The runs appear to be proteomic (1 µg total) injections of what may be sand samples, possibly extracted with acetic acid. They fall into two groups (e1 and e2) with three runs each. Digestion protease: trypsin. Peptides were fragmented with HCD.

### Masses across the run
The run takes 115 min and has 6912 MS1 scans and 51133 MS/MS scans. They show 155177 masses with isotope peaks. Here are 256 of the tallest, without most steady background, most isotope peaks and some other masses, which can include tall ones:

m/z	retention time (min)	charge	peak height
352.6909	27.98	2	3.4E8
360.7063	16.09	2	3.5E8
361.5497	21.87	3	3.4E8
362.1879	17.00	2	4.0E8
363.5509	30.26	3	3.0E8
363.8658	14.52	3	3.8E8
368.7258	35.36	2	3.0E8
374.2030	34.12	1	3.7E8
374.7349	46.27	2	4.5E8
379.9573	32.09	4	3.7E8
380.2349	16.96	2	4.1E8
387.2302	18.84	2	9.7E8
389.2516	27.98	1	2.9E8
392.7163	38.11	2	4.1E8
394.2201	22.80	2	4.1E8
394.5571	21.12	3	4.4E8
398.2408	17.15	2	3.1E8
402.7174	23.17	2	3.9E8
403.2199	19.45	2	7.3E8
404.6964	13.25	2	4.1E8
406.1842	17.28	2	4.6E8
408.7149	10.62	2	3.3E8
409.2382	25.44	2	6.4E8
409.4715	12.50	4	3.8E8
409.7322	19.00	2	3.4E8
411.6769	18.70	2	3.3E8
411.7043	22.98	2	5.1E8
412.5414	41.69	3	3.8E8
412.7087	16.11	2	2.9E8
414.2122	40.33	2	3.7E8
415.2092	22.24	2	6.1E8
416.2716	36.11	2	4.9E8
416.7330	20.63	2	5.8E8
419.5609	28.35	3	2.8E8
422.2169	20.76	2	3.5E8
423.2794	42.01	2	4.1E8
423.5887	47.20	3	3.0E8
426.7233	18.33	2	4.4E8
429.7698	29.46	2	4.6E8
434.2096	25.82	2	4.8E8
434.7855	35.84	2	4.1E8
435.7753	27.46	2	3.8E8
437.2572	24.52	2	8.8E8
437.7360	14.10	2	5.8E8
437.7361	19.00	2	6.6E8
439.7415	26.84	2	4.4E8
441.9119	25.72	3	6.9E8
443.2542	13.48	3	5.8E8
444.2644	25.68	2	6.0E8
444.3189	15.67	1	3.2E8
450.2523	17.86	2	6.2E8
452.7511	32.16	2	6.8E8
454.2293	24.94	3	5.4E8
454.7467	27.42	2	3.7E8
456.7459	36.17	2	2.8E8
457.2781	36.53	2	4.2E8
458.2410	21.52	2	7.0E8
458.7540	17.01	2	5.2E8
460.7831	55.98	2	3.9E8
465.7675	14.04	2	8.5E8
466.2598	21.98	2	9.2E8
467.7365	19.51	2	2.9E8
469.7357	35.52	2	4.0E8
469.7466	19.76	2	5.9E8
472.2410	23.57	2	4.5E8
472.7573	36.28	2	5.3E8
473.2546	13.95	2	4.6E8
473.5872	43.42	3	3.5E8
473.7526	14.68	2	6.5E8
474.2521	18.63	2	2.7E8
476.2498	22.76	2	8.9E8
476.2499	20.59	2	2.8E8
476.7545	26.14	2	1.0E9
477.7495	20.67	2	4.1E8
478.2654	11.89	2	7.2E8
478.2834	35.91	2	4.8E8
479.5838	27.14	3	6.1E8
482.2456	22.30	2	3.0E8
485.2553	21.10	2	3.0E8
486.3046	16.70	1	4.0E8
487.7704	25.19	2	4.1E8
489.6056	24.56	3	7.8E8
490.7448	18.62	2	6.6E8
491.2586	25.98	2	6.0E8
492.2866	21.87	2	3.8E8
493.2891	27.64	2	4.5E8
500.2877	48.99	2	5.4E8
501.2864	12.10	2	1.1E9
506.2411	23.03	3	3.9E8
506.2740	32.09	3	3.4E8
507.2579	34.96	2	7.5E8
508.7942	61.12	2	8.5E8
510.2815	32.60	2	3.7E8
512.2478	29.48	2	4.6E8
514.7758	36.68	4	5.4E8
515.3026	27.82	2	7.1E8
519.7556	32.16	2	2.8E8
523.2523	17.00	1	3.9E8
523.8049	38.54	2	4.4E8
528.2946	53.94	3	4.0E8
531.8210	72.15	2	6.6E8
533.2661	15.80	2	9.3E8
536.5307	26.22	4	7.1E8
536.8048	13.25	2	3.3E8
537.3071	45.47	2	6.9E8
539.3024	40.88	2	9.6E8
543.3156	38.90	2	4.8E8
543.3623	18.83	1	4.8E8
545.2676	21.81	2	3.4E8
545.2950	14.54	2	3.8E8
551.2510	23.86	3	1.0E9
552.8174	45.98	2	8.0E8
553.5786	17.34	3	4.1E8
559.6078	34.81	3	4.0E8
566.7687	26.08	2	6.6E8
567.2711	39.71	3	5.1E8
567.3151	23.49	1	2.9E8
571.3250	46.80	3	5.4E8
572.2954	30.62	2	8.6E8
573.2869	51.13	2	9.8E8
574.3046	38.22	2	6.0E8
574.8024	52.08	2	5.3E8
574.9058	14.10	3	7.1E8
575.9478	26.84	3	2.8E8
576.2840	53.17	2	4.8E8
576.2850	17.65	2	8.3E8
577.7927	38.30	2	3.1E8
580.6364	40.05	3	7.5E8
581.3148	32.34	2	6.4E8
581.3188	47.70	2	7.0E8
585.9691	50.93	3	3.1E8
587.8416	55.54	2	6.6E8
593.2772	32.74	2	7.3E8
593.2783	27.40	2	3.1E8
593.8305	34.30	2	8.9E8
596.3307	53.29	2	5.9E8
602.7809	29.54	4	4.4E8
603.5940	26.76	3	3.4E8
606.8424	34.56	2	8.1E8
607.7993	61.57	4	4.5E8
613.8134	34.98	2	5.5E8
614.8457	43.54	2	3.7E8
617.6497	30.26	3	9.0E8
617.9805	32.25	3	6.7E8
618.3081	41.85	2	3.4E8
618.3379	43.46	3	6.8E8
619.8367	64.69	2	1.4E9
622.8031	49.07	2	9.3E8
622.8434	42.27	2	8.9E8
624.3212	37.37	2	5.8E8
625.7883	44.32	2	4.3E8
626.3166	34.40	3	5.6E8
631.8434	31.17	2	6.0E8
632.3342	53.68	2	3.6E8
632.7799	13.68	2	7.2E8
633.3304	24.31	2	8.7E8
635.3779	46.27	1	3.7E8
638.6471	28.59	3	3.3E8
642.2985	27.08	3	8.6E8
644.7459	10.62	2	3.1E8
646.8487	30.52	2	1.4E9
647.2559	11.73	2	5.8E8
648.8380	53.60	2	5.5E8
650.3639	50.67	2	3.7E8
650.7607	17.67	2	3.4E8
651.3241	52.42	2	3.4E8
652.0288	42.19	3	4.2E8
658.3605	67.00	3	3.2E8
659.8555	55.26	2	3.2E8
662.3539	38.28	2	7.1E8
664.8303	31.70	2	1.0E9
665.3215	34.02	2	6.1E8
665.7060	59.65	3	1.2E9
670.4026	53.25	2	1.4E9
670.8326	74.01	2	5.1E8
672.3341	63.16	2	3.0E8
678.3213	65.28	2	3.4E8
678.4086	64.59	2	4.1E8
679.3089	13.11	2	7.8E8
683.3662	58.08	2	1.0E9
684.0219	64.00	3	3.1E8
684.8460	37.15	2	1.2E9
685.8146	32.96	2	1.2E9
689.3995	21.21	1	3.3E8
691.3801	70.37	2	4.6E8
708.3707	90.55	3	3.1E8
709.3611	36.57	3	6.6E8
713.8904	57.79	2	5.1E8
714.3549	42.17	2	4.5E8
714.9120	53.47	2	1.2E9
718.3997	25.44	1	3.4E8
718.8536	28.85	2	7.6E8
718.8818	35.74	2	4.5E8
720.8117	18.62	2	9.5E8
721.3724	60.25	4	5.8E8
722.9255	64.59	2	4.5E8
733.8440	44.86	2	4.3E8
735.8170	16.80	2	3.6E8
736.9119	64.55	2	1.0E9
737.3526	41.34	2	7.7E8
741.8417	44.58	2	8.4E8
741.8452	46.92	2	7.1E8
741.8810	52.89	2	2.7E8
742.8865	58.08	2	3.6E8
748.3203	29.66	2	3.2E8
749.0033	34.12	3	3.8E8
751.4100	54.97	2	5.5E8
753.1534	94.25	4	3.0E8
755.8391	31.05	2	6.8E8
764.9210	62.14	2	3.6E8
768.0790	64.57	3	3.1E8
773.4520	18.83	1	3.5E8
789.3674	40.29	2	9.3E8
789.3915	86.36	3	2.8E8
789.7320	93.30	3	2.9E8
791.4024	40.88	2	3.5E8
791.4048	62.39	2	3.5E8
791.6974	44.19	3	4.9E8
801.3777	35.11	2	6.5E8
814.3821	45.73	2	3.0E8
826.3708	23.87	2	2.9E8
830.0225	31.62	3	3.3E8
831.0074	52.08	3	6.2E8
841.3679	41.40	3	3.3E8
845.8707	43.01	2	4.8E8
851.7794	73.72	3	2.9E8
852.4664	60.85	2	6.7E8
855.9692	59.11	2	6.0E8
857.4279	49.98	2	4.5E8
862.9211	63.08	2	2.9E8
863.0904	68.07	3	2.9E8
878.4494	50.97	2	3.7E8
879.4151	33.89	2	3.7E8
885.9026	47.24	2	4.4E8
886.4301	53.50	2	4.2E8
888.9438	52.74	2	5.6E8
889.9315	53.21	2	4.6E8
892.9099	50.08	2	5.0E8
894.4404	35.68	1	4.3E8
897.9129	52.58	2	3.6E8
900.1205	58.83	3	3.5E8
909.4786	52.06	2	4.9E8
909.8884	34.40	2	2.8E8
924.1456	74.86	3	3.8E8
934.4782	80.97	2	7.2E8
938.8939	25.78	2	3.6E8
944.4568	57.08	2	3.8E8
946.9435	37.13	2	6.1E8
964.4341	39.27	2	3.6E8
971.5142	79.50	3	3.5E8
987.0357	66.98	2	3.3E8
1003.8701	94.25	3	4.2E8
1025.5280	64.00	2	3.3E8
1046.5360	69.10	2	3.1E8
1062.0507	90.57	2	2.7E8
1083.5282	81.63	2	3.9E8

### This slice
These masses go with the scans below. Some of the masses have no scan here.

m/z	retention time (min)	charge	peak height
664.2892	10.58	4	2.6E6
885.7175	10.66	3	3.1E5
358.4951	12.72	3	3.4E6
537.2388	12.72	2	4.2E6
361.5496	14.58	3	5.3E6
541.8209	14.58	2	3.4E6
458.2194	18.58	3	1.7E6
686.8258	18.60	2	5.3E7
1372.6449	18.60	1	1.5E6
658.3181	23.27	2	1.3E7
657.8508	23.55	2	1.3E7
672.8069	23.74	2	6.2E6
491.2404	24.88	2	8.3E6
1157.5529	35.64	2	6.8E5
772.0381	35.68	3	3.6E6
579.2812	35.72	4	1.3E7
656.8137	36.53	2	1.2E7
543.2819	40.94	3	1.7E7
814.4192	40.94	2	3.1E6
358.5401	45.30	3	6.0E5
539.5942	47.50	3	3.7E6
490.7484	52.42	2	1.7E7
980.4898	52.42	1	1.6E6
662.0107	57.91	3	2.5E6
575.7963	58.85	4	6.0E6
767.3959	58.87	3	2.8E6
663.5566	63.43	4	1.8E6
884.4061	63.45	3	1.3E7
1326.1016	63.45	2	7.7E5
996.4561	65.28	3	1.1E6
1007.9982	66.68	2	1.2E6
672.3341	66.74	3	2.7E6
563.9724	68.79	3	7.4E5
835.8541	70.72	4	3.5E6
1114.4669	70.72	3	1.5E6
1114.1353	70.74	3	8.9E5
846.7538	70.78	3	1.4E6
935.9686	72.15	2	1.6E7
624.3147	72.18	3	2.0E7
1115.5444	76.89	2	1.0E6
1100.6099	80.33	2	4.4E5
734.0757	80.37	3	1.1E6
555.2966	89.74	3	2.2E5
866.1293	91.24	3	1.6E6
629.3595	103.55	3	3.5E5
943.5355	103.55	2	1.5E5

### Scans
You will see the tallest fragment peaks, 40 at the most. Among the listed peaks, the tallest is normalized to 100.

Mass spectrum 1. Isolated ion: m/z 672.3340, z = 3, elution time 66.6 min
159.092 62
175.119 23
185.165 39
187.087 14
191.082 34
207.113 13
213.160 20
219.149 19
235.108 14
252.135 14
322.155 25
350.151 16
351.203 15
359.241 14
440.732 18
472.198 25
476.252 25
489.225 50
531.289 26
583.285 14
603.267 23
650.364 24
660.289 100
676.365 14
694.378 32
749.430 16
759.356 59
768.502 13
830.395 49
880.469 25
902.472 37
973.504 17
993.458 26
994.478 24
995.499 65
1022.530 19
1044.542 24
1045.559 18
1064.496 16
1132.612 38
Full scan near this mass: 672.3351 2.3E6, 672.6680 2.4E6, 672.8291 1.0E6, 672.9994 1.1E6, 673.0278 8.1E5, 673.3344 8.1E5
Peptide: PATVPDLWAAYAVGNPGC[Carbamidomethyl]R, 0.99
Ion assignments: imm. W 159.092, y(1)+ 175.119, AY-CO internal 207.113, AY internal 235.108, b(3)-H2O+ 252.135, b(4)-H2O+ 351.203, y(4)-NH3+ 472.198, y(4)+ 489.225, PDLWA internal 583.285, y(5)+ 603.267, y(6)+ 660.289, b(7)-H2O+ 676.365, b(7)+ 694.378, y(7)+ 759.356, y(8)+ 830.395, y(9)+ 993.458, b(10)+ 1022.530, y(10)+ 1064.496

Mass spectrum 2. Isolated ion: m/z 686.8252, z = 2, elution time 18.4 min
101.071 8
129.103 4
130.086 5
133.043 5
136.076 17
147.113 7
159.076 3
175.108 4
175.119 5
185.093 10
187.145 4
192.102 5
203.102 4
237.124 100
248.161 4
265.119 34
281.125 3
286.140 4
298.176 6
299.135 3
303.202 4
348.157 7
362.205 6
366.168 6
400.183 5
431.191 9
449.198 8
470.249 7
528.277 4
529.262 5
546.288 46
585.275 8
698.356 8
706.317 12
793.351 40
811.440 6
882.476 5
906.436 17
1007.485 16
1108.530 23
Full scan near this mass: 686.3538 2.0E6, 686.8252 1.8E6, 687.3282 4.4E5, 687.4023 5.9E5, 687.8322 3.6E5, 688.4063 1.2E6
Peptide: TYTTISC[Carbamidomethyl]PSNTK, 0.99
Ion assignments: y(1)-H2O+ 129.103, y(1)-NH3+ 130.086, imm. C(cam) 133.043, imm. Y 136.076, y(1)+ 147.113, TT-CO internal 175.108, PS internal 185.093, TT internal 203.102, a(2)+ 237.124, y(2)+ 248.161, b(2)+ 265.119, PSN-H2O internal 281.125, PSN internal 299.135, b(3)-H2O+ 348.157, y(3)+ 362.205, b(3)+ 366.168, PSNT internal 400.183, y(5)-H2O+ 528.277, y(5)-NH3+ 529.262, y(5)+ 546.288, y(6)+ 706.317, y(7)+ 793.351, y(8)+ 906.436, y(9)+ 1007.485, y(10)+ 1108.530

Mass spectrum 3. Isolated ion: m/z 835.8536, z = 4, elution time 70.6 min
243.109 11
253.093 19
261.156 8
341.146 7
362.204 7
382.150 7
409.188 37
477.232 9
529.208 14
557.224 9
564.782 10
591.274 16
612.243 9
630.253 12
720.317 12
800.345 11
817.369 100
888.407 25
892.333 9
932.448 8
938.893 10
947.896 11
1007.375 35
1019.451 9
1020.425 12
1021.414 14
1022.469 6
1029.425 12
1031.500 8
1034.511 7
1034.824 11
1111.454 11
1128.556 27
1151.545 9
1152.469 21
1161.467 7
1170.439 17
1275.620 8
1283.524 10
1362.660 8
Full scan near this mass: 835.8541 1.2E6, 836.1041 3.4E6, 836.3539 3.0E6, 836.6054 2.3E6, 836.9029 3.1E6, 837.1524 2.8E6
Peptide: HDFETFDDYINQMHTYYTMAPENSENK, 0.99
Ion assignments: NQ internal 243.109, b(2)+ 253.093, y(2)+ 261.156, PEN internal 341.146, b(3)-H2O+ 382.150, y(7)++ 409.188, y(4)+ 477.232, b(4)+ 529.208, PENSE internal 557.224, y(5)+ 591.274, b(5)-H2O+ 612.243, b(5)+ 630.253, y(6)+ 720.317, y(7)-NH3+ 800.345, y(7)+ 817.369, y(8)+ 888.407, b(15)-H2O++ 938.893, b(15)++ 947.896, b(8)+ 1007.375, y(9)+ 1019.451, b(16)-H2O++ 1020.425, b(16)++ 1029.425, b(18)-H2O++ 1152.469, b(18)++ 1161.467, b(9)+ 1170.439, b(10)+ 1283.524

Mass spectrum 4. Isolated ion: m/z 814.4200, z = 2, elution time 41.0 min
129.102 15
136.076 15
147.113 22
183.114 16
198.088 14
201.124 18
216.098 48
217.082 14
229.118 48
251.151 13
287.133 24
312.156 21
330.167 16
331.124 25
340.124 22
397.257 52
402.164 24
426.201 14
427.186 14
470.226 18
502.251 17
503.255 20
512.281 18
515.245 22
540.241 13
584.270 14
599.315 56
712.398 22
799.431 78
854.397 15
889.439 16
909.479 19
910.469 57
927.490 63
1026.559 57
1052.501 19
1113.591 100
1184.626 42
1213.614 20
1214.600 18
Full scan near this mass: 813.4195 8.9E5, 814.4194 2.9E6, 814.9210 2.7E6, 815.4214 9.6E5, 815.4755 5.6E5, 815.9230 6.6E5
Peptide: LDTNASVQSISDHLK, 0.99
Ion assignments: y(1)-H2O+ 129.102, y(1)+ 147.113, TN-H2O internal 198.088, a(2)+ 201.124, TN internal 216.098, DT internal 217.082, b(2)+ 229.118, HL internal 251.151, TNA internal 287.133, b(3)-H2O+ 312.156, b(3)+ 330.167, DTN internal 331.124, SDH internal 340.124, y(3)+ 397.257, DTNA internal 402.164, b(4)-H2O+ 426.201, b(4)-NH3+ 427.186, y(4)+ 512.281, b(5)+ 515.245, b(6)-H2O+ 584.270, y(5)+ 599.315, y(6)+ 712.398, y(7)+ 799.431, y(8)-H2O+ 909.479, y(8)-NH3+ 910.469, y(8)+ 927.490, y(9)+ 1026.559, y(10)+ 1113.591, y(11)+ 1184.626

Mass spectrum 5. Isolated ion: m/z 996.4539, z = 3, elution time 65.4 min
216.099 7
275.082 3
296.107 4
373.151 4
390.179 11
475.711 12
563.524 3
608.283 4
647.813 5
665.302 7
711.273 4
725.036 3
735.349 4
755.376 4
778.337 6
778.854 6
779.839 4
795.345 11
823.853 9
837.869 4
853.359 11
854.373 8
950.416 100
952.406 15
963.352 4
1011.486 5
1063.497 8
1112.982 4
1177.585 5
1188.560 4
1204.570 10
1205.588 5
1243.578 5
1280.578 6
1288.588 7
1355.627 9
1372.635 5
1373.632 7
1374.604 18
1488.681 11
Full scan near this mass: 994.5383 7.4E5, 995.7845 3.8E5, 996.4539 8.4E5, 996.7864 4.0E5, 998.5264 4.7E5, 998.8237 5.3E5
Peptide: LITTAMDHQMTENC[Carbamidomethyl]YLIPGMGNFGDR isolated at M+2, 0.90
Ion assignments: NC[Carbamidomethyl] internal 275.082, y(9)++ 475.711, y(5)+ 608.283, y(6)+ 665.302, y(7)-H2O+ 778.337, b(14)++ 823.853, y(8)+ 853.359, y(9)+ 950.416, b(9)+ 1011.486, y(10)+ 1063.497, b(11)+ 1243.578, b(12)+ 1372.635, b(12)+ isotope 1373.632

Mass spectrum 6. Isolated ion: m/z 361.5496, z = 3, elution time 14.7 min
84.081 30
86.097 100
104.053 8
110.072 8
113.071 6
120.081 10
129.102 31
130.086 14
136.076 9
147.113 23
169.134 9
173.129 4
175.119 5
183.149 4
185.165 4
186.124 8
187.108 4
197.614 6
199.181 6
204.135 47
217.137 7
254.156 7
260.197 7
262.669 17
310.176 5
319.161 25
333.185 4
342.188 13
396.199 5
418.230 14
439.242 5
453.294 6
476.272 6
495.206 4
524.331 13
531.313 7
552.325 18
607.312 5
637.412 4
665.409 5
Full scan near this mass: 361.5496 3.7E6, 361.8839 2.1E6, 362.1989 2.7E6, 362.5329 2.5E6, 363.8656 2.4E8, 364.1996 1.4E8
Peptide: ANRPILVDGK, 0.99
Ion assignments: imm. K-NH3 84.081, imm. L/I 86.097, y(1)-H2O+ 129.102, y(1)-NH3+ 130.086, y(1)+ 147.113, y(2)-H2O+ 186.124, y(2)-NH3+ 187.108, y(2)+ 204.135, y(3)+ 319.161, b(3)+ 342.188, y(4)+ 418.230, b(4)+ 439.242, a(5)+ 524.331, y(5)+ 531.313, b(5)+ 552.325, a(6)+ 637.412, b(6)+ 665.409

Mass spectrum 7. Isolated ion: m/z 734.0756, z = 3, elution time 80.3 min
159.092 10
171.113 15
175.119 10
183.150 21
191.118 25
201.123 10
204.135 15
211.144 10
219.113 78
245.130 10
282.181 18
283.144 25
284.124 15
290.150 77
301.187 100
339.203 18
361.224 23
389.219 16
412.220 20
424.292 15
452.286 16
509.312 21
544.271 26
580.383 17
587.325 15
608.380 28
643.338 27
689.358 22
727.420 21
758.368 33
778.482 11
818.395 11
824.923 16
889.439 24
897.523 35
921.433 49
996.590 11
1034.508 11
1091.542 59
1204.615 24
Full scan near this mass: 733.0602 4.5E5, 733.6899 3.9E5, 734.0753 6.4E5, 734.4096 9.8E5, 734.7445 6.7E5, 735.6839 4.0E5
Peptide: FAAVPLAGLGVIGIYDVNEPGK, 0.99
Ion assignments: AV internal 171.113, PL-CO internal 183.150, a(2)+ 191.118, y(2)+ 204.135, PL internal 211.144, b(2)+ 219.113, PLA internal 282.181, EPG internal 284.124, b(3)+ 290.150, y(3)+ 301.187, AAVP internal 339.203, a(4)+ 361.224, b(4)+ 389.219, y(4)-H2O+ 412.220, PLAGL internal 452.286, PLAGLG internal 509.312, y(5)+ 544.271, y(6)+ 643.338, b(8)+ 727.420, y(7)+ 758.368, b(10)+ 897.523, y(8)+ 921.433, b(11)+ 996.590, y(9)+ 1034.508, y(10)+ 1091.542, y(11)+ 1204.615

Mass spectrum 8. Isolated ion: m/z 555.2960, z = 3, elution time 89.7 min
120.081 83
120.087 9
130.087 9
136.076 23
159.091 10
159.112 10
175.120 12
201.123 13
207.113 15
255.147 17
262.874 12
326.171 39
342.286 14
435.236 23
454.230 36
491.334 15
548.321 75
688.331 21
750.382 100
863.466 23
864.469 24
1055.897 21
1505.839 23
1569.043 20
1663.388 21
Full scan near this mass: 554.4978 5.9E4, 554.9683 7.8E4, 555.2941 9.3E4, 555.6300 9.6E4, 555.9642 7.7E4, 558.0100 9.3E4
Peptide: FSPLDQILSDIYPR, 0.90
Ion assignments: imm. F 120.081, imm. Y 136.076, y(1)+ 175.120, LS internal 201.123, a(2)+ 207.113, y(2)-NH3+ 255.147, PLD internal 326.171, y(3)+ 435.236, PLDQ internal 454.230, y(4)+ 548.321, b(6)+ 688.331, y(6)+ 750.382, y(7)+ 863.466, y(7)+ isotope 864.469

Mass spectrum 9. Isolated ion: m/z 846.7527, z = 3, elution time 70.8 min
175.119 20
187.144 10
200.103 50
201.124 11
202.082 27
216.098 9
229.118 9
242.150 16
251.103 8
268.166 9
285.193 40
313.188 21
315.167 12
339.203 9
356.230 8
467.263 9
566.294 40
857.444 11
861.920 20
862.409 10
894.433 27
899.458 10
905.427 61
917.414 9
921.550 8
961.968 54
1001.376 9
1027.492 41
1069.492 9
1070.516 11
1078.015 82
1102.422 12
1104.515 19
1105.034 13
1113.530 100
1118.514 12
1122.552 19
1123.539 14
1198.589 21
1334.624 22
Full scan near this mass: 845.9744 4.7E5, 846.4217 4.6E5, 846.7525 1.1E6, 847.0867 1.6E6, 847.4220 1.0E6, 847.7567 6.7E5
Peptide: AAGLATMISTMRPDIDNVDEYVR, 0.99
Ion assignments: y(1)+ 175.119, b(3)+ 200.103, IS internal 201.124, DI internal 229.118, AGL internal 242.150, a(4)+ 285.193, b(4)+ 313.188, b(6)-H2O+ 467.263, y(4)+ 566.294, y(7)+ 894.433, y(15)++ 905.427, y(16)++ 961.968, y(17)++ 1027.492, y(18)-NH3++ 1069.492, y(18)++ 1078.015, y(19)++ 1113.530, y(9)+ 1122.552, y(21)++ 1198.589, y(11)+ 1334.624

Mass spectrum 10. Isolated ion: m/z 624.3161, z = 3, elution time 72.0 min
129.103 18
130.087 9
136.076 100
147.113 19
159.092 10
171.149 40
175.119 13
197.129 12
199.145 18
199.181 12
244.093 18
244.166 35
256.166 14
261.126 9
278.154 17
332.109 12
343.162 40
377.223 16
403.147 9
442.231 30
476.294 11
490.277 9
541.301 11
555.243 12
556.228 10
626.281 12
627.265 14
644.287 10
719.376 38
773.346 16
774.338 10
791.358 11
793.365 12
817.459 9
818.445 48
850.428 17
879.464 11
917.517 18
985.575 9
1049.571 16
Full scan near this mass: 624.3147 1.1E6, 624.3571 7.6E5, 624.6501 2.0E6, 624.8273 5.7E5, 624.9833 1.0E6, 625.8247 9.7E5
Peptide: QISEDAFYVVNEVVMK, 0.99
Ion assignments: y(1)-H2O+ 129.103, y(1)-NH3+ 130.087, imm. Y 136.076, y(1)+ 147.113, VV-CO internal 171.149, VV internal 199.145, NE internal 244.093, y(2)-NH3+ 261.126, y(2)+ 278.154, SED internal 332.109, VNE internal 343.162, y(3)+ 377.223, SEDA internal 403.147, VVNE internal 442.231, y(4)+ 476.294, b(5)-H2O+ 555.243, b(5)-NH3+ 556.228, b(6)-H2O+ 626.281, b(6)-NH3+ 627.265, b(6)+ 644.287, y(6)+ 719.376, b(7)-H2O+ 773.346, b(7)-NH3+ 774.338, b(7)+ 791.358, y(7)+ 818.445, y(8)+ 917.517

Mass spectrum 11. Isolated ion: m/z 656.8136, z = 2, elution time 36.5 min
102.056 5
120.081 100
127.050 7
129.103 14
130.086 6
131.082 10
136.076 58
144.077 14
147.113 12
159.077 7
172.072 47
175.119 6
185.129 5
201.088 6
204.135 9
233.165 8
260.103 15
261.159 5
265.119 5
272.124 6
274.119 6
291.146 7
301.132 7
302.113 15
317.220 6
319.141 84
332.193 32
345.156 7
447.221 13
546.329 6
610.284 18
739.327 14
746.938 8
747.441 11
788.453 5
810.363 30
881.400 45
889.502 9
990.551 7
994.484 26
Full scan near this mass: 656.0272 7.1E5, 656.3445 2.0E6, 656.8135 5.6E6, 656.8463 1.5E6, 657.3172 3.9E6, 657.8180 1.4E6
Peptide: NGFLAAEYDGQK, 0.99
Ion assignments: imm. E 102.056, imm. F 120.081, y(1)-H2O+ 129.103, y(1)-NH3+ 130.086, imm. Y 136.076, a(2)+ 144.077, y(1)+ 147.113, b(2)+ 172.072, LA internal 185.129, AE internal 201.088, FL-CO internal 233.165, FL internal 261.159, AAE internal 272.124, a(3)+ 291.146, b(3)-H2O+ 301.132, b(3)-NH3+ 302.113, b(3)+ 319.141, y(3)+ 332.193, y(4)+ 447.221, y(5)+ 610.284, y(6)+ 739.327, y(7)+ 810.363, y(8)+ 881.400, y(9)+ 994.484
Likely co-fragmented peptide: SAYTTEITQIGK/2 at m/z 656.34, with b(2)+ 159.077, y(2)+ 204.135, y(3)+ 317.220, y(5)+ 546.329, y(7)+ 788.453, y(8)+ 889.502, y(9)+ 990.551

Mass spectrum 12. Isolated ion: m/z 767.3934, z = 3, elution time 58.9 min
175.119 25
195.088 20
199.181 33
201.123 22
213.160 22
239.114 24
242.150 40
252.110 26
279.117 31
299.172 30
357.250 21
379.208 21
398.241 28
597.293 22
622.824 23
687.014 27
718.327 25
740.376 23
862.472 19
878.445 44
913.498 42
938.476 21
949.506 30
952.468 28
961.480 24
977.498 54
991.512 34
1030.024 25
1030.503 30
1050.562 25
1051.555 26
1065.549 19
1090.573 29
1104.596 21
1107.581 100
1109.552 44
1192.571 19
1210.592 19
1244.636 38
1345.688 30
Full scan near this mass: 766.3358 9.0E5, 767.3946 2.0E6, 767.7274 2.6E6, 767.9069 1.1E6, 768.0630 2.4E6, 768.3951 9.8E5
Peptide: LQHNLYWTHGTASLENLFR, 0.90
Ion assignments: y(1)+ 175.119, b(2)+ 242.150, b(3)+ 379.208, b(9)++ 597.293, y(11)++ 622.824, y(17)+++ 687.014, y(8)+ 949.506, y(16)-H2O++ 952.468, y(16)++ 961.480, y(17)++ 1030.024, y(9)+ 1050.562, y(10)+ 1107.581, y(11)+ 1244.636, y(12)+ 1345.688

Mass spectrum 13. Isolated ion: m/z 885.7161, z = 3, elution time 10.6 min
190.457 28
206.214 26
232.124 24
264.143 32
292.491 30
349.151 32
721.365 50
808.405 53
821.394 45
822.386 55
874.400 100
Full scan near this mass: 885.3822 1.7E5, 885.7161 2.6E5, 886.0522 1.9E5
Peptide: AELNGHVSPSNSDDNNESSSNSQHK isolated at M+1, 0.40; AELNGHVSPSN[Deamidated]SDDNNESSSNSQHK, 0.05; AELNGHVSPSNSDDN[Deamidated]NESSSNSQHK, 0.05
Ion assignments for the first candidate: b(7)+ 721.365, b(8)+ 808.405, y(8)+ 874.400

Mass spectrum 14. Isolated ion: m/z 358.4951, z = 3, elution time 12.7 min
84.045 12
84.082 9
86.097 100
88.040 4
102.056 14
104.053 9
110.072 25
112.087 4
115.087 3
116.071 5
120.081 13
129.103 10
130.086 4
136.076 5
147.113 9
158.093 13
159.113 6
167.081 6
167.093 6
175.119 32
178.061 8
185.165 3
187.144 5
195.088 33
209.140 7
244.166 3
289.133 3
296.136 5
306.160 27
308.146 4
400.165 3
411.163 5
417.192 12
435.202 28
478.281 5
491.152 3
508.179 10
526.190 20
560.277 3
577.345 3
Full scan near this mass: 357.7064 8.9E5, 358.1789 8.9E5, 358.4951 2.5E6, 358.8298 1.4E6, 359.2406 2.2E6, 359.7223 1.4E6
Peptide: GHTDDIEMR, 0.99
Ion assignments: imm. E-H2O 84.045, imm. L/I 86.097, imm. D 88.040, imm. E 102.056, imm. M 104.053, imm. H 110.072, imm. R-NH3 112.087, y(1)-NH3+ 158.093, a(2)+ 167.093, y(1)+ 175.119, b(2)+ 195.088, y(2)-NH3+ 289.133, b(3)+ 296.136, y(2)+ 306.160, b(4)+ 411.163, y(3)-H2O+ 417.192, y(3)+ 435.202, b(5)-H2O+ 508.179, b(5)+ 526.190

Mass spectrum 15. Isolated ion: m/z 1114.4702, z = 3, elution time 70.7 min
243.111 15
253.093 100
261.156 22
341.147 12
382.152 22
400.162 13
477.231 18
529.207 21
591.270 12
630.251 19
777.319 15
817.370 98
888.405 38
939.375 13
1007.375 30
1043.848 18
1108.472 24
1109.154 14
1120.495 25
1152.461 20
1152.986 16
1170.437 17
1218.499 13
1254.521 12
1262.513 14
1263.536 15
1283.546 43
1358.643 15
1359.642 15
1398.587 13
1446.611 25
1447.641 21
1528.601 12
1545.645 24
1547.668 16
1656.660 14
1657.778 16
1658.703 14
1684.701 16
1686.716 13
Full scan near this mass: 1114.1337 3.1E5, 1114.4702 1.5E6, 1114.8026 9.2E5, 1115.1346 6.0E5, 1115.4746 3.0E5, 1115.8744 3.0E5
Peptide: HDFETFDDYINQMHTYYTMAPENSENK isolated at M+1, 0.99
Ion assignments: NQ internal 243.111, b(2)+ 253.093, y(2)+ 261.156, PEN internal 341.147, b(3)-H2O+ 382.152, b(3)+ 400.162, y(4)+ 477.231, b(4)+ 529.207, y(5)+ 591.270, b(5)+ 630.251, b(6)+ 777.319, y(7)+ 817.370, y(8)+ 888.405, b(15)-NH3++ 939.375, b(8)+ 1007.375, y(10)+ 1120.495, b(18)-H2O++ 1152.461, b(9)+ 1170.437, b(20)++ 1262.513, y(12)+ 1446.611, y(13)+ 1547.668, b(13)+ 1656.660

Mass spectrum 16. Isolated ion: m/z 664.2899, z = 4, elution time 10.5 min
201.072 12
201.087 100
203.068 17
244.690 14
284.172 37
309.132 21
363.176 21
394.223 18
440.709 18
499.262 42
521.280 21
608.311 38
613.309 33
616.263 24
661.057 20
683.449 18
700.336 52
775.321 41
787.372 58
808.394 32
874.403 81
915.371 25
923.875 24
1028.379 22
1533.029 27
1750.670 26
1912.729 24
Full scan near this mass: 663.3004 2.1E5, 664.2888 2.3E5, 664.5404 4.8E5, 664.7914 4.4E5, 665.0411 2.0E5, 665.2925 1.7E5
Peptide: AELNGHVSPSNSDDNNESSSNSQHK, 0.90
Ion assignments: b(2)+ 201.087, SD internal 203.068, y(2)+ 284.172, NGH internal 309.132, y(3)-H2O+ 394.223, y(4)+ 499.262, y(5)+ 613.309, y(11)++ 616.263, y(6)+ 700.336, y(7)+ 787.372, b(8)+ 808.394, y(8)+ 874.403, y(17)-NH3++ 915.371, y(17)++ 923.875

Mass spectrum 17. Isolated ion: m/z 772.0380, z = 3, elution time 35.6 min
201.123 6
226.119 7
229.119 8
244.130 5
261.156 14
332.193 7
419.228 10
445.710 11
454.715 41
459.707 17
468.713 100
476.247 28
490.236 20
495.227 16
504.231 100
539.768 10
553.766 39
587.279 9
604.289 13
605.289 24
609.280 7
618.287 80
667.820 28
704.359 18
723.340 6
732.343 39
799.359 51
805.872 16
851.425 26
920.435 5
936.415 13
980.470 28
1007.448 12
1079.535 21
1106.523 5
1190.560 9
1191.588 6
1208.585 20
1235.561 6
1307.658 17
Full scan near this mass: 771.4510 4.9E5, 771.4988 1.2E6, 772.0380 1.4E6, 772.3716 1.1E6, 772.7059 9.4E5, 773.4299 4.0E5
Peptide: EGERPTEHAVEVEFVEGSANK, 0.99
Ion assignments: VE-CO internal 201.123, VE internal 229.119, y(2)-NH3+ 244.130, y(2)+ 261.156, y(3)+ 332.193, y(4)+ 419.228, b(8)-H2O++ 459.707, b(8)++ 468.713, y(5)+ 476.247, b(9)-H2O++ 495.227, b(9)++ 504.231, b(10)++ 553.766, y(6)-H2O+ 587.279, y(6)+ 605.289, b(11)-H2O++ 609.280, b(11)++ 618.287, b(12)++ 667.820, y(7)+ 704.359, b(13)-H2O++ 723.340, b(13)++ 732.343, b(7)+ 799.359, b(14)++ 805.872, y(8)+ 851.425, b(8)+ 936.415, y(9)+ 980.470, b(9)+ 1007.448, y(10)+ 1079.535, b(10)+ 1106.523, y(11)-H2O+ 1190.560, y(11)+ 1208.585, b(11)+ 1235.561, y(12)+ 1307.658

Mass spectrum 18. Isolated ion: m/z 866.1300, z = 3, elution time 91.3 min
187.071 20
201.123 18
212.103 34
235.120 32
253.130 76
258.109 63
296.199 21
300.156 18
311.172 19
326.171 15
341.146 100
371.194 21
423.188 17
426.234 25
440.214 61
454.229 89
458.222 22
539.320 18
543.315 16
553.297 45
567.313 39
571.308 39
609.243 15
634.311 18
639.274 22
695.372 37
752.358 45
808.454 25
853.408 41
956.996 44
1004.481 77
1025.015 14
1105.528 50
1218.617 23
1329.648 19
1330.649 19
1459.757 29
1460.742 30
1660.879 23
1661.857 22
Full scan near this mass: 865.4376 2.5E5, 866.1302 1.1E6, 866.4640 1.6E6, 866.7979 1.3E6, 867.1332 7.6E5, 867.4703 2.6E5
Peptide: AGELSLIPNEILQLTPC[Carbamidomethyl]LHMLPH, 0.99
Ion assignments: GE internal 187.071, LS internal 201.123, PN internal 212.103, y(2)-H2O+ 235.120, y(2)+ 253.130, b(3)+ 258.109, GEL internal 300.156, PNE internal 341.146, b(4)+ 371.194, b(5)-H2O+ 440.214, IPNE internal 454.229, b(5)+ 458.222, a(6)+ 543.315, b(6)-H2O+ 553.297, PNEIL internal 567.313, b(6)+ 571.308, y(5)+ 634.311, PC[Carbamidomethyl]LHM internal 639.274, PNEILQ internal 695.372, PC[Carbamidomethyl]LHML internal 752.358, y(16)++ 956.996, y(8)+ 1004.481, y(9)+ 1105.528, y(10)+ 1218.617, y(11)-NH3+ 1329.648, y(11)-NH3+ isotope 1330.649, y(12)+ 1459.757

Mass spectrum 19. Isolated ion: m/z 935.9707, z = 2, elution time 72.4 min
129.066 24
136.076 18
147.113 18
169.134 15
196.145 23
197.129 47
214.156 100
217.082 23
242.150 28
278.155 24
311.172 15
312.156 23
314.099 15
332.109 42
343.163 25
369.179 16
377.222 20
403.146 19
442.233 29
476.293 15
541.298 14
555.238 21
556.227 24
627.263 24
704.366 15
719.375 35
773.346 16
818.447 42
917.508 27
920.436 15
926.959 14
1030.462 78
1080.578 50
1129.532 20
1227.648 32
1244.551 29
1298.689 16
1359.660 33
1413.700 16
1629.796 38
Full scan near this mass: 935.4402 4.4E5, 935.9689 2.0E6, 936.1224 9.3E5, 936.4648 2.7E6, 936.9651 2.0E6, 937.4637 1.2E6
The same neutral mass as scan 10, at another charge and at about the same time. The peaks in common include scan 10's y(1)+, y(2)+, y(3)+, y(4)+, y(6)+, y(7)+ and y(8)+.
Peptide: QISEDAFYVVNEVVMK, 0.99
Ion assignments: imm. Y 136.076, y(1)+ 147.113, a(2)+ 214.156, SE internal 217.082, b(2)+ 242.150, y(2)+ 278.155, b(3)-H2O+ 311.172, b(3)-NH3+ 312.156, SED-H2O internal 314.099, SED internal 332.109, VNE internal 343.163, y(3)+ 377.222, SEDA internal 403.146, VVNE internal 442.233, y(4)+ 476.293, b(5)-H2O+ 555.238, b(5)-NH3+ 556.227, b(6)-NH3+ 627.263, y(6)+ 719.375, b(7)-H2O+ 773.346, y(7)+ 818.447, y(8)+ 917.508, precursor-H2O++ 926.959, y(9)+ 1080.578, y(10)+ 1227.648, y(11)+ 1298.689, y(12)+ 1413.700, y(14)+ 1629.796

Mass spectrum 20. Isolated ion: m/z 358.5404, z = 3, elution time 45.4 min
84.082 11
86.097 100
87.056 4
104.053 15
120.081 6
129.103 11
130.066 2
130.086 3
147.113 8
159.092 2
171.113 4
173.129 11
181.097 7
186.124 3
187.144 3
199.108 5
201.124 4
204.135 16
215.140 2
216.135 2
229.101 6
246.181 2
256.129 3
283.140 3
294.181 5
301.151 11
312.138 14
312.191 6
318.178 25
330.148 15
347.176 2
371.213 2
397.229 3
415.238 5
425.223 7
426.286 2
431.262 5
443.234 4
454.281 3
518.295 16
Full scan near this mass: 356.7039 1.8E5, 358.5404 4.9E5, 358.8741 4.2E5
Peptide: MPTILSINGK, 0.99
Ion assignments: imm. K-NH3 84.082, imm. L/I 86.097, imm. N 87.056, imm. M 104.053, y(1)-H2O+ 129.103, y(1)-NH3+ 130.086, y(1)+ 147.113, PT-CO internal 171.113, LS-CO internal 173.129, PT-H2O internal 181.097, y(2)-H2O+ 186.124, TI-CO internal 187.144, PT internal 199.108, LS internal 201.124, y(2)+ 204.135, TI internal 215.140, y(4)++ 216.135, b(2)+ 229.101, PTI-H2O internal 294.181, y(3)-NH3+ 301.151, b(3)-H2O+ 312.138, PTI internal 312.191, y(3)+ 318.178, b(3)+ 330.148, a(4)+ 415.238, b(4)-H2O+ 425.223, y(4)+ 431.262, b(4)+ 443.234, y(5)+ 518.295

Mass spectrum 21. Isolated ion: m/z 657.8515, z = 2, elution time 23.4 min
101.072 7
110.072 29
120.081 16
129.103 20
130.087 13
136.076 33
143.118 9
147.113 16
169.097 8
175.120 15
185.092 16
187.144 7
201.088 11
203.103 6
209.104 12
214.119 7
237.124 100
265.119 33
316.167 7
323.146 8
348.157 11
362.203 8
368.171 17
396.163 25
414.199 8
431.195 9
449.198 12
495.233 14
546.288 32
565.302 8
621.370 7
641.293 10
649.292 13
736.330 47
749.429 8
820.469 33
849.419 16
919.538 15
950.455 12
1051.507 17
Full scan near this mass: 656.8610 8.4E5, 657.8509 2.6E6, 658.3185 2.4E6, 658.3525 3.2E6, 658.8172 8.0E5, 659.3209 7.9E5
Peptide: SGGGHVAQIYAVR, 0.90
Ion assignments: imm. Q 101.072, imm. H 110.072, imm. Y 136.076, y(1)+ 175.120, a(5)+ 368.171, b(5)+ 396.163, b(6)+ 495.233, y(5)+ 621.370, y(6)+ 749.429, y(7)+ 820.469, y(8)+ 919.538

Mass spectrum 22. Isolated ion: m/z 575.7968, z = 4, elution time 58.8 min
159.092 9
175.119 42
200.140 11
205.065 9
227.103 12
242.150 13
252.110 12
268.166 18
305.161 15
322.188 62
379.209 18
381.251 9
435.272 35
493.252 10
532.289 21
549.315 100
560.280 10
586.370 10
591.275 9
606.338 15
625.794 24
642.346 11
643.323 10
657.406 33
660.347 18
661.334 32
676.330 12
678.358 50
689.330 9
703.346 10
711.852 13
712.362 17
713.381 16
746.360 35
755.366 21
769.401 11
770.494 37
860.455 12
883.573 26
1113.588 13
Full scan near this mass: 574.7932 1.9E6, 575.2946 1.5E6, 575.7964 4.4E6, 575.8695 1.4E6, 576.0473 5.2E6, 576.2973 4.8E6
The same neutral mass as scan 12, at another charge and at about the same time. The peaks in common include scan 12's b(2)+, b(3)+ and y(1)+.
Peptide: LQHNLYWTHGTASLENLFR, 0.99
Ion assignments: imm. W 159.092, y(1)+ 175.119, b(2)+ 242.150, HN internal 252.110, y(2)-NH3+ 305.161, y(2)+ 322.188, b(3)+ 379.209, y(3)+ 435.272, b(4)+ 493.252, y(4)-NH3+ 532.289, y(4)+ 549.315, b(5)+ 606.338, y(5)-H2O+ 660.347, y(5)-NH3+ 661.334, b(11)++ 676.330, y(5)+ 678.358, b(12)++ 711.852, b(13)-H2O++ 746.360, b(13)++ 755.366, b(6)+ 769.401

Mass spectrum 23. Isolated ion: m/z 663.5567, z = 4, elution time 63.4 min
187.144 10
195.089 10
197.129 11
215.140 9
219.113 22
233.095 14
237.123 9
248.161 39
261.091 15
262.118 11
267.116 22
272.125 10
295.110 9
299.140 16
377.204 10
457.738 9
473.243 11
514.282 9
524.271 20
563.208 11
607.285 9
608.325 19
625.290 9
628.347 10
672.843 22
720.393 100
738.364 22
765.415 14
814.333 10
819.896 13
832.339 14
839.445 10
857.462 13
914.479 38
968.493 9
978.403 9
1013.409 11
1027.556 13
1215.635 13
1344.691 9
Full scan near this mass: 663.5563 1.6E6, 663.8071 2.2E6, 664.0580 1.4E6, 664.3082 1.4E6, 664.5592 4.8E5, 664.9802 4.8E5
Peptide: VGDFNESTYYMESTLGHPVFETK, 0.99
Ion assignments: TL-CO internal 187.144, GH internal 195.089, PV internal 197.129, TL internal 215.140, ME-CO internal 233.095, y(2)+ 248.161, ME internal 261.091, FN internal 262.118, YM-CO internal 267.116, b(3)+ 272.125, YM internal 295.110, y(3)+ 377.204, y(8)++ 457.738, PVFE internal 473.243, y(9)++ 514.282, y(4)+ 524.271, y(11)++ 608.325, y(12)++ 672.843, y(6)+ 720.393, y(13)++ 738.364, y(14)++ 819.896, b(8)-H2O+ 832.339, y(7)-H2O+ 839.445, y(7)+ 857.462, y(8)+ 914.479, y(9)+ 1027.556, y(11)+ 1215.635, y(12)+ 1344.691

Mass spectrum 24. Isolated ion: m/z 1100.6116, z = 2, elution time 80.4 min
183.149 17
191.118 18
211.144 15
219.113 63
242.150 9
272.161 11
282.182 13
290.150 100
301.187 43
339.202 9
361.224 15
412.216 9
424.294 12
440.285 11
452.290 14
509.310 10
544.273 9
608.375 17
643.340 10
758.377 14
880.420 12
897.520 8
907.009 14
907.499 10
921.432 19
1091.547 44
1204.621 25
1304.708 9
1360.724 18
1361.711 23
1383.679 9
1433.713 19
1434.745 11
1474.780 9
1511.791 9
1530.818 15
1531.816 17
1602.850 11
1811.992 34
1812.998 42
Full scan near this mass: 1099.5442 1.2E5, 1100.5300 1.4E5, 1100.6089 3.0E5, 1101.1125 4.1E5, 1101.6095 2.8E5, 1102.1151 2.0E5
The same neutral mass as scan 7, in a different charge state and at about the same time. Recurring here: scan 7's b(3)+, b(10)+, y(3)+, y(5)+, y(6)+, y(8)+, y(10)+ and y(11)+.
Peptide: FAAVPLAGLGVIGIYDVNEPGK, 0.99
Ion assignments: PL-CO internal 183.149, a(2)+ 191.118, PL internal 211.144, b(2)+ 219.113, AAV internal 242.150, PLA internal 282.182, b(3)+ 290.150, y(3)+ 301.187, AAVP internal 339.202, y(4)-H2O+ 412.216, PLAGL internal 452.290, PLAGLG internal 509.310, y(5)+ 544.273, y(6)+ 643.340, b(10)+ 897.520, y(8)+ 921.432, y(10)+ 1091.547, y(11)+ 1204.621, y(13)+ 1360.724, y(15)+ 1530.818, y(15)+ isotope 1531.816, y(18)+ 1811.992, y(18)+ isotope 1812.998

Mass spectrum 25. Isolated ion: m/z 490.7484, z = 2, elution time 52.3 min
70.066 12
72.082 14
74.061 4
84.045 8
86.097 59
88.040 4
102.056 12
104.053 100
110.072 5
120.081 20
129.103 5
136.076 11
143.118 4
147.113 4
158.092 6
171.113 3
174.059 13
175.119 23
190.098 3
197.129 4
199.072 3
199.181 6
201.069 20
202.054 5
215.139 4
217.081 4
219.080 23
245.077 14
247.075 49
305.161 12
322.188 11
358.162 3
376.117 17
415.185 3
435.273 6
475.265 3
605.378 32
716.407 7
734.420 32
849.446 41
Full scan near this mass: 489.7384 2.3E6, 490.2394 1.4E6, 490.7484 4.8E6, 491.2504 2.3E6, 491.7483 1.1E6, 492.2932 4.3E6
Peptide: MDELGLFR, 0.99
Ion assignments: imm. E-H2O 84.045, imm. L/I 86.097, imm. D 88.040, imm. E 102.056, imm. M 104.053, imm. F 120.081, LG-CO internal 143.118, y(1)-NH3+ 158.092, LG internal 171.113, y(1)+ 175.119, DE-CO internal 217.081, a(2)+ 219.080, DE internal 245.077, b(2)+ 247.075, y(2)-NH3+ 305.161, y(2)+ 322.188, DEL internal 358.162, b(3)+ 376.117, DELG internal 415.185, y(3)+ 435.273, y(4)-NH3+ 475.265, y(5)+ 605.378, y(6)-H2O+ 716.407, y(6)+ 734.420, y(7)+ 849.446

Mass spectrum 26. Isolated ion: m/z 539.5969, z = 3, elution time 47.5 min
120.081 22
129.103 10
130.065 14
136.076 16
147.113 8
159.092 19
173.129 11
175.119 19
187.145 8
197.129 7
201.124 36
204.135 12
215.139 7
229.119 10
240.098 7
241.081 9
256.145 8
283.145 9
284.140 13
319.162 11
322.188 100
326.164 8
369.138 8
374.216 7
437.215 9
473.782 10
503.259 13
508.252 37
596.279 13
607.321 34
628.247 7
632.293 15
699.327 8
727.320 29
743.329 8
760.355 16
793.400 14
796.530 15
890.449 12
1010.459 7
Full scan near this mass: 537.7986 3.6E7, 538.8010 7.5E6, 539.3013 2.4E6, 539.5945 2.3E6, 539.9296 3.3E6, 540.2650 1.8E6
Peptide: VTSGHGGMPWVADFR, 0.99
Ion assignments: imm. F 120.081, imm. W 159.092, a(2)+ 173.129, y(1)+ 175.119, b(2)+ 201.124, PW-CO internal 256.145, PW internal 284.140, y(2)+ 322.188, y(3)+ 437.215, y(4)+ 508.252, b(7)+ 596.279, y(5)+ 607.321, a(8)+ 699.327, b(8)+ 727.320, y(6)+ 793.400, y(7)+ 890.449, b(10)+ 1010.459

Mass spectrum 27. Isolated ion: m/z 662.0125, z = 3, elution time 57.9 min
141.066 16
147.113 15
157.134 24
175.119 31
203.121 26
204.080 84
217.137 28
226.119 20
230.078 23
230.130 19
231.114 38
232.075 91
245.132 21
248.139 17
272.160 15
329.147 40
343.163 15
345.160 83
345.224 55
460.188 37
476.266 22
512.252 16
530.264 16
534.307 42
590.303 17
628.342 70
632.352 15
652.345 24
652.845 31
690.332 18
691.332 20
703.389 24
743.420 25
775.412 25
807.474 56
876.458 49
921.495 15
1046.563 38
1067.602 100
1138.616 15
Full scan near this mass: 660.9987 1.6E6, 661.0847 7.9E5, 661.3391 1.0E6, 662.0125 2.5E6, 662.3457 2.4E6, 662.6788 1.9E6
Peptide: C[Carbamidomethyl]AIMVNDIPQVHQIFAK, 0.90
Ion assignments: y(1)+ 147.113, a(2)+ 204.080, b(2)+ 232.075, VND internal 329.147, NDI internal 343.163, b(3)+ 345.160, MVND internal 460.188, y(9)++ 534.307, PQVHQ internal 590.303, PQVHQI internal 703.389, y(6)+ 743.420, y(9)+ 1067.602

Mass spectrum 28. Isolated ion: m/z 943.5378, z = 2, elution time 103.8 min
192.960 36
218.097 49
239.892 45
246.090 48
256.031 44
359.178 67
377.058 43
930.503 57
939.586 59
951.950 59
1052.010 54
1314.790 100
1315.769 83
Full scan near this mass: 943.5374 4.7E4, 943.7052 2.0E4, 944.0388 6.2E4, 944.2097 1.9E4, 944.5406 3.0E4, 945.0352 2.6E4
Peptide: NMINVFVEPIVQLITR, 0.90
Ion assignments: a(2)+ 218.097, b(2)+ 246.090, b(3)+ 359.178, y(8)+ 939.586, y(11)+ 1314.790

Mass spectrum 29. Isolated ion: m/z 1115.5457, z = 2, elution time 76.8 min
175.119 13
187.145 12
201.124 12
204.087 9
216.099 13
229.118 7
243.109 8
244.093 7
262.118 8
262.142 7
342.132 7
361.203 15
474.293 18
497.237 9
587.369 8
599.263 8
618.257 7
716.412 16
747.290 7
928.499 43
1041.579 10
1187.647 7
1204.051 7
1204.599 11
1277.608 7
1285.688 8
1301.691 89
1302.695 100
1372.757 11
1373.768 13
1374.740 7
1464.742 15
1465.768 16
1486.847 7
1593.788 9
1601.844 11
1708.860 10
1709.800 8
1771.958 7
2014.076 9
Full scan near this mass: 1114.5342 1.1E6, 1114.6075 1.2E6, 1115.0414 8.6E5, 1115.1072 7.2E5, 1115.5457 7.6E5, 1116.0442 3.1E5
Peptide: unidentified

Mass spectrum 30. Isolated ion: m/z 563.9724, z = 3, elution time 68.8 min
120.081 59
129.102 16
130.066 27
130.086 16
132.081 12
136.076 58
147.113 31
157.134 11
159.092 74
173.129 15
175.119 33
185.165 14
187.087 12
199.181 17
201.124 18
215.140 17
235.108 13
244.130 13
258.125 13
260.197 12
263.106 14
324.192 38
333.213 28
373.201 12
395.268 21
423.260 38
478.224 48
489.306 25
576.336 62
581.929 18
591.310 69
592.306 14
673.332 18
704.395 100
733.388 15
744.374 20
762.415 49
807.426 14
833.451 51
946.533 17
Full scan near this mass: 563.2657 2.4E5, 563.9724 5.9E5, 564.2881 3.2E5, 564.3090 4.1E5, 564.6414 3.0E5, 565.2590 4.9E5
Peptide: WSSLQAAIAWSGVSVK, 0.99
Ion assignments: y(1)-H2O+ 129.102, y(1)-NH3+ 130.086, y(1)+ 147.113, imm. W 159.092, SGV internal 244.130, y(3)+ 333.213, y(7)-NH3++ 373.201, y(5)+ 489.306, y(6)+ 576.336, b(6)+ 673.332, b(7)+ 744.374, y(7)+ 762.415, y(8)+ 833.451, y(9)+ 946.533

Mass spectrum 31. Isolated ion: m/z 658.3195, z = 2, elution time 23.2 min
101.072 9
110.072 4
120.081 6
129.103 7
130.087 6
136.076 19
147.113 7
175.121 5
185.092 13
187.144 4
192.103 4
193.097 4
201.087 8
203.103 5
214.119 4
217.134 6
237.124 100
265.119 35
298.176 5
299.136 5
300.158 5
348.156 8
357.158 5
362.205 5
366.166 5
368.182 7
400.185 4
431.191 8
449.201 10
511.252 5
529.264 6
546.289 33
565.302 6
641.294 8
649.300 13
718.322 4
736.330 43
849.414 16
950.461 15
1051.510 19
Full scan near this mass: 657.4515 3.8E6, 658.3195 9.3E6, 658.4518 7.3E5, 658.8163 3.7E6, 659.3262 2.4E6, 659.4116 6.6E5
Compared with scan 2, the neutral mass is about 57.01 Da lighter. Recurring here: that scan's b(2)+, b(3)+, y(1)+, y(3)+ and y(5)+. Moved by the same mass: that scan's y(6)+ to 649.300, y(7)+ to 736.330, y(8)+ to 849.414, y(9)+ to 950.461, y(10)+ to 1051.510.
Peptide: TYTTISCPSNTK, 0.90
Ion assignments: y(1)-H2O+ 129.103, y(1)-NH3+ 130.087, imm. Y 136.076, y(1)+ 147.113, PS internal 185.092, TT internal 203.103, a(2)+ 237.124, b(2)+ 265.119, PSN internal 299.136, b(3)-H2O+ 348.156, y(3)+ 362.205, b(3)+ 366.166, PSNT internal 400.185, b(4)-H2O+ 449.201, y(5)-NH3+ 529.264, y(5)+ 546.289, y(6)+ 649.300, y(7)-H2O+ 718.322, y(7)+ 736.330, y(8)+ 849.414, y(9)+ 950.461, y(10)+ 1051.510

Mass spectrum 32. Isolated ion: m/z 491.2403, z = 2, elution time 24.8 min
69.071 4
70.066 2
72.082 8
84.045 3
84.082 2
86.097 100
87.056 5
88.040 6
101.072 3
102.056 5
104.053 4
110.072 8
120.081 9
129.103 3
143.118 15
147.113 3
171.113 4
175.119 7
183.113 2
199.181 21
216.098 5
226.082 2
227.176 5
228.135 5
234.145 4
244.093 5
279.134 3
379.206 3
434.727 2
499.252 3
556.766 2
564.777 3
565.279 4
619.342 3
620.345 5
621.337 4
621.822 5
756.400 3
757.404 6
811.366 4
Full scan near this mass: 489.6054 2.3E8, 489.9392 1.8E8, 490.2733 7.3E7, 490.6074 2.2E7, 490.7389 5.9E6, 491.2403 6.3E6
Peptide: AVFEEMQK, 0.45
Ion assignments: imm. V 72.082, imm. E-H2O 84.045, imm. K-NH3 84.082, imm. Q 101.072, imm. E 102.056, imm. M 104.053, imm. F 120.081, y(1)-H2O+ 129.103, a(2)+ 143.118, y(1)+ 147.113, b(2)+ 171.113, y(6)+ 811.366

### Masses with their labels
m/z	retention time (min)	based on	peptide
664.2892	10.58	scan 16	AELNGHVSPSNSDDNNESSSNSQHK
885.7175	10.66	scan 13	AELNGHVSPSNSDDNNESSSNSQHK isolated at M+1 (only a guess)
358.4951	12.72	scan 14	GHTDDIEMR
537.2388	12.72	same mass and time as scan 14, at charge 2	GHTDDIEMR
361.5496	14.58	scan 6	ANRPILVDGK
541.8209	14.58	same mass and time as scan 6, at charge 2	ANRPILVDGK
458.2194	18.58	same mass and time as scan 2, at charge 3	TYTTISC[Carbamidomethyl]PSNTK
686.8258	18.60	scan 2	TYTTISC[Carbamidomethyl]PSNTK
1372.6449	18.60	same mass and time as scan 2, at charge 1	TYTTISC[Carbamidomethyl]PSNTK
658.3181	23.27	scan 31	TYTTISCPSNTK
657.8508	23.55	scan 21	SGGGHVAQIYAVR
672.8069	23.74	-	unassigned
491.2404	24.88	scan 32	AVFEEMQK (only a guess)
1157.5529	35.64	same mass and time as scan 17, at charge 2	EGERPTEHAVEVEFVEGSANK
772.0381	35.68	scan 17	EGERPTEHAVEVEFVEGSANK
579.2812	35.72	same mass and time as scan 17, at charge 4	EGERPTEHAVEVEFVEGSANK
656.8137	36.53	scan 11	NGFLAAEYDGQK
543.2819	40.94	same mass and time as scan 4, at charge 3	LDTNASVQSISDHLK
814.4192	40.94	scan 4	LDTNASVQSISDHLK
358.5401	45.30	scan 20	MPTILSINGK
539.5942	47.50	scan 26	VTSGHGGMPWVADFR
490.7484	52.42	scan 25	MDELGLFR
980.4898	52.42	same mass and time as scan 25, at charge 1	MDELGLFR
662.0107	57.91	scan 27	C[Carbamidomethyl]AIMVNDIPQVHQIFAK
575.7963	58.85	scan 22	LQHNLYWTHGTASLENLFR
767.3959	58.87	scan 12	LQHNLYWTHGTASLENLFR
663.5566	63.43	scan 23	VGDFNESTYYMESTLGHPVFETK
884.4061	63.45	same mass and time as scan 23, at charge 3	VGDFNESTYYMESTLGHPVFETK
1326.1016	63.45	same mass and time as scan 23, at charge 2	VGDFNESTYYMESTLGHPVFETK
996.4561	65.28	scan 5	LITTAMDHQMTENC[Carbamidomethyl]YLIPGMGNFGDR isolated at M+2
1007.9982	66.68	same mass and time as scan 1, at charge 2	PATVPDLWAAYAVGNPGC[Carbamidomethyl]R
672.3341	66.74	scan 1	PATVPDLWAAYAVGNPGC[Carbamidomethyl]R
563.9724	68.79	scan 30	WSSLQAAIAWSGVSVK
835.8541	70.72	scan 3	HDFETFDDYINQMHTYYTMAPENSENK
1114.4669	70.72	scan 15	HDFETFDDYINQMHTYYTMAPENSENK isolated at M+1
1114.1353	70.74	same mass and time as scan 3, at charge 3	HDFETFDDYINQMHTYYTMAPENSENK
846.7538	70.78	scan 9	AAGLATMISTMRPDIDNVDEYVR
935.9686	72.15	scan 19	QISEDAFYVVNEVVMK
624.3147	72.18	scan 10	QISEDAFYVVNEVVMK
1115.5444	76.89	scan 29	unassigned
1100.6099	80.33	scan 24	FAAVPLAGLGVIGIYDVNEPGK
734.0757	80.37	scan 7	FAAVPLAGLGVIGIYDVNEPGK
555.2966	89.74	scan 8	FSPLDQILSDIYPR
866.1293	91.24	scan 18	AGELSLIPNEILQLTPC[Carbamidomethyl]LHMLPH
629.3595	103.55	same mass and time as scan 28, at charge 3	NMINVFVEPIVQLITR
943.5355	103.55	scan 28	NMINVFVEPIVQLITR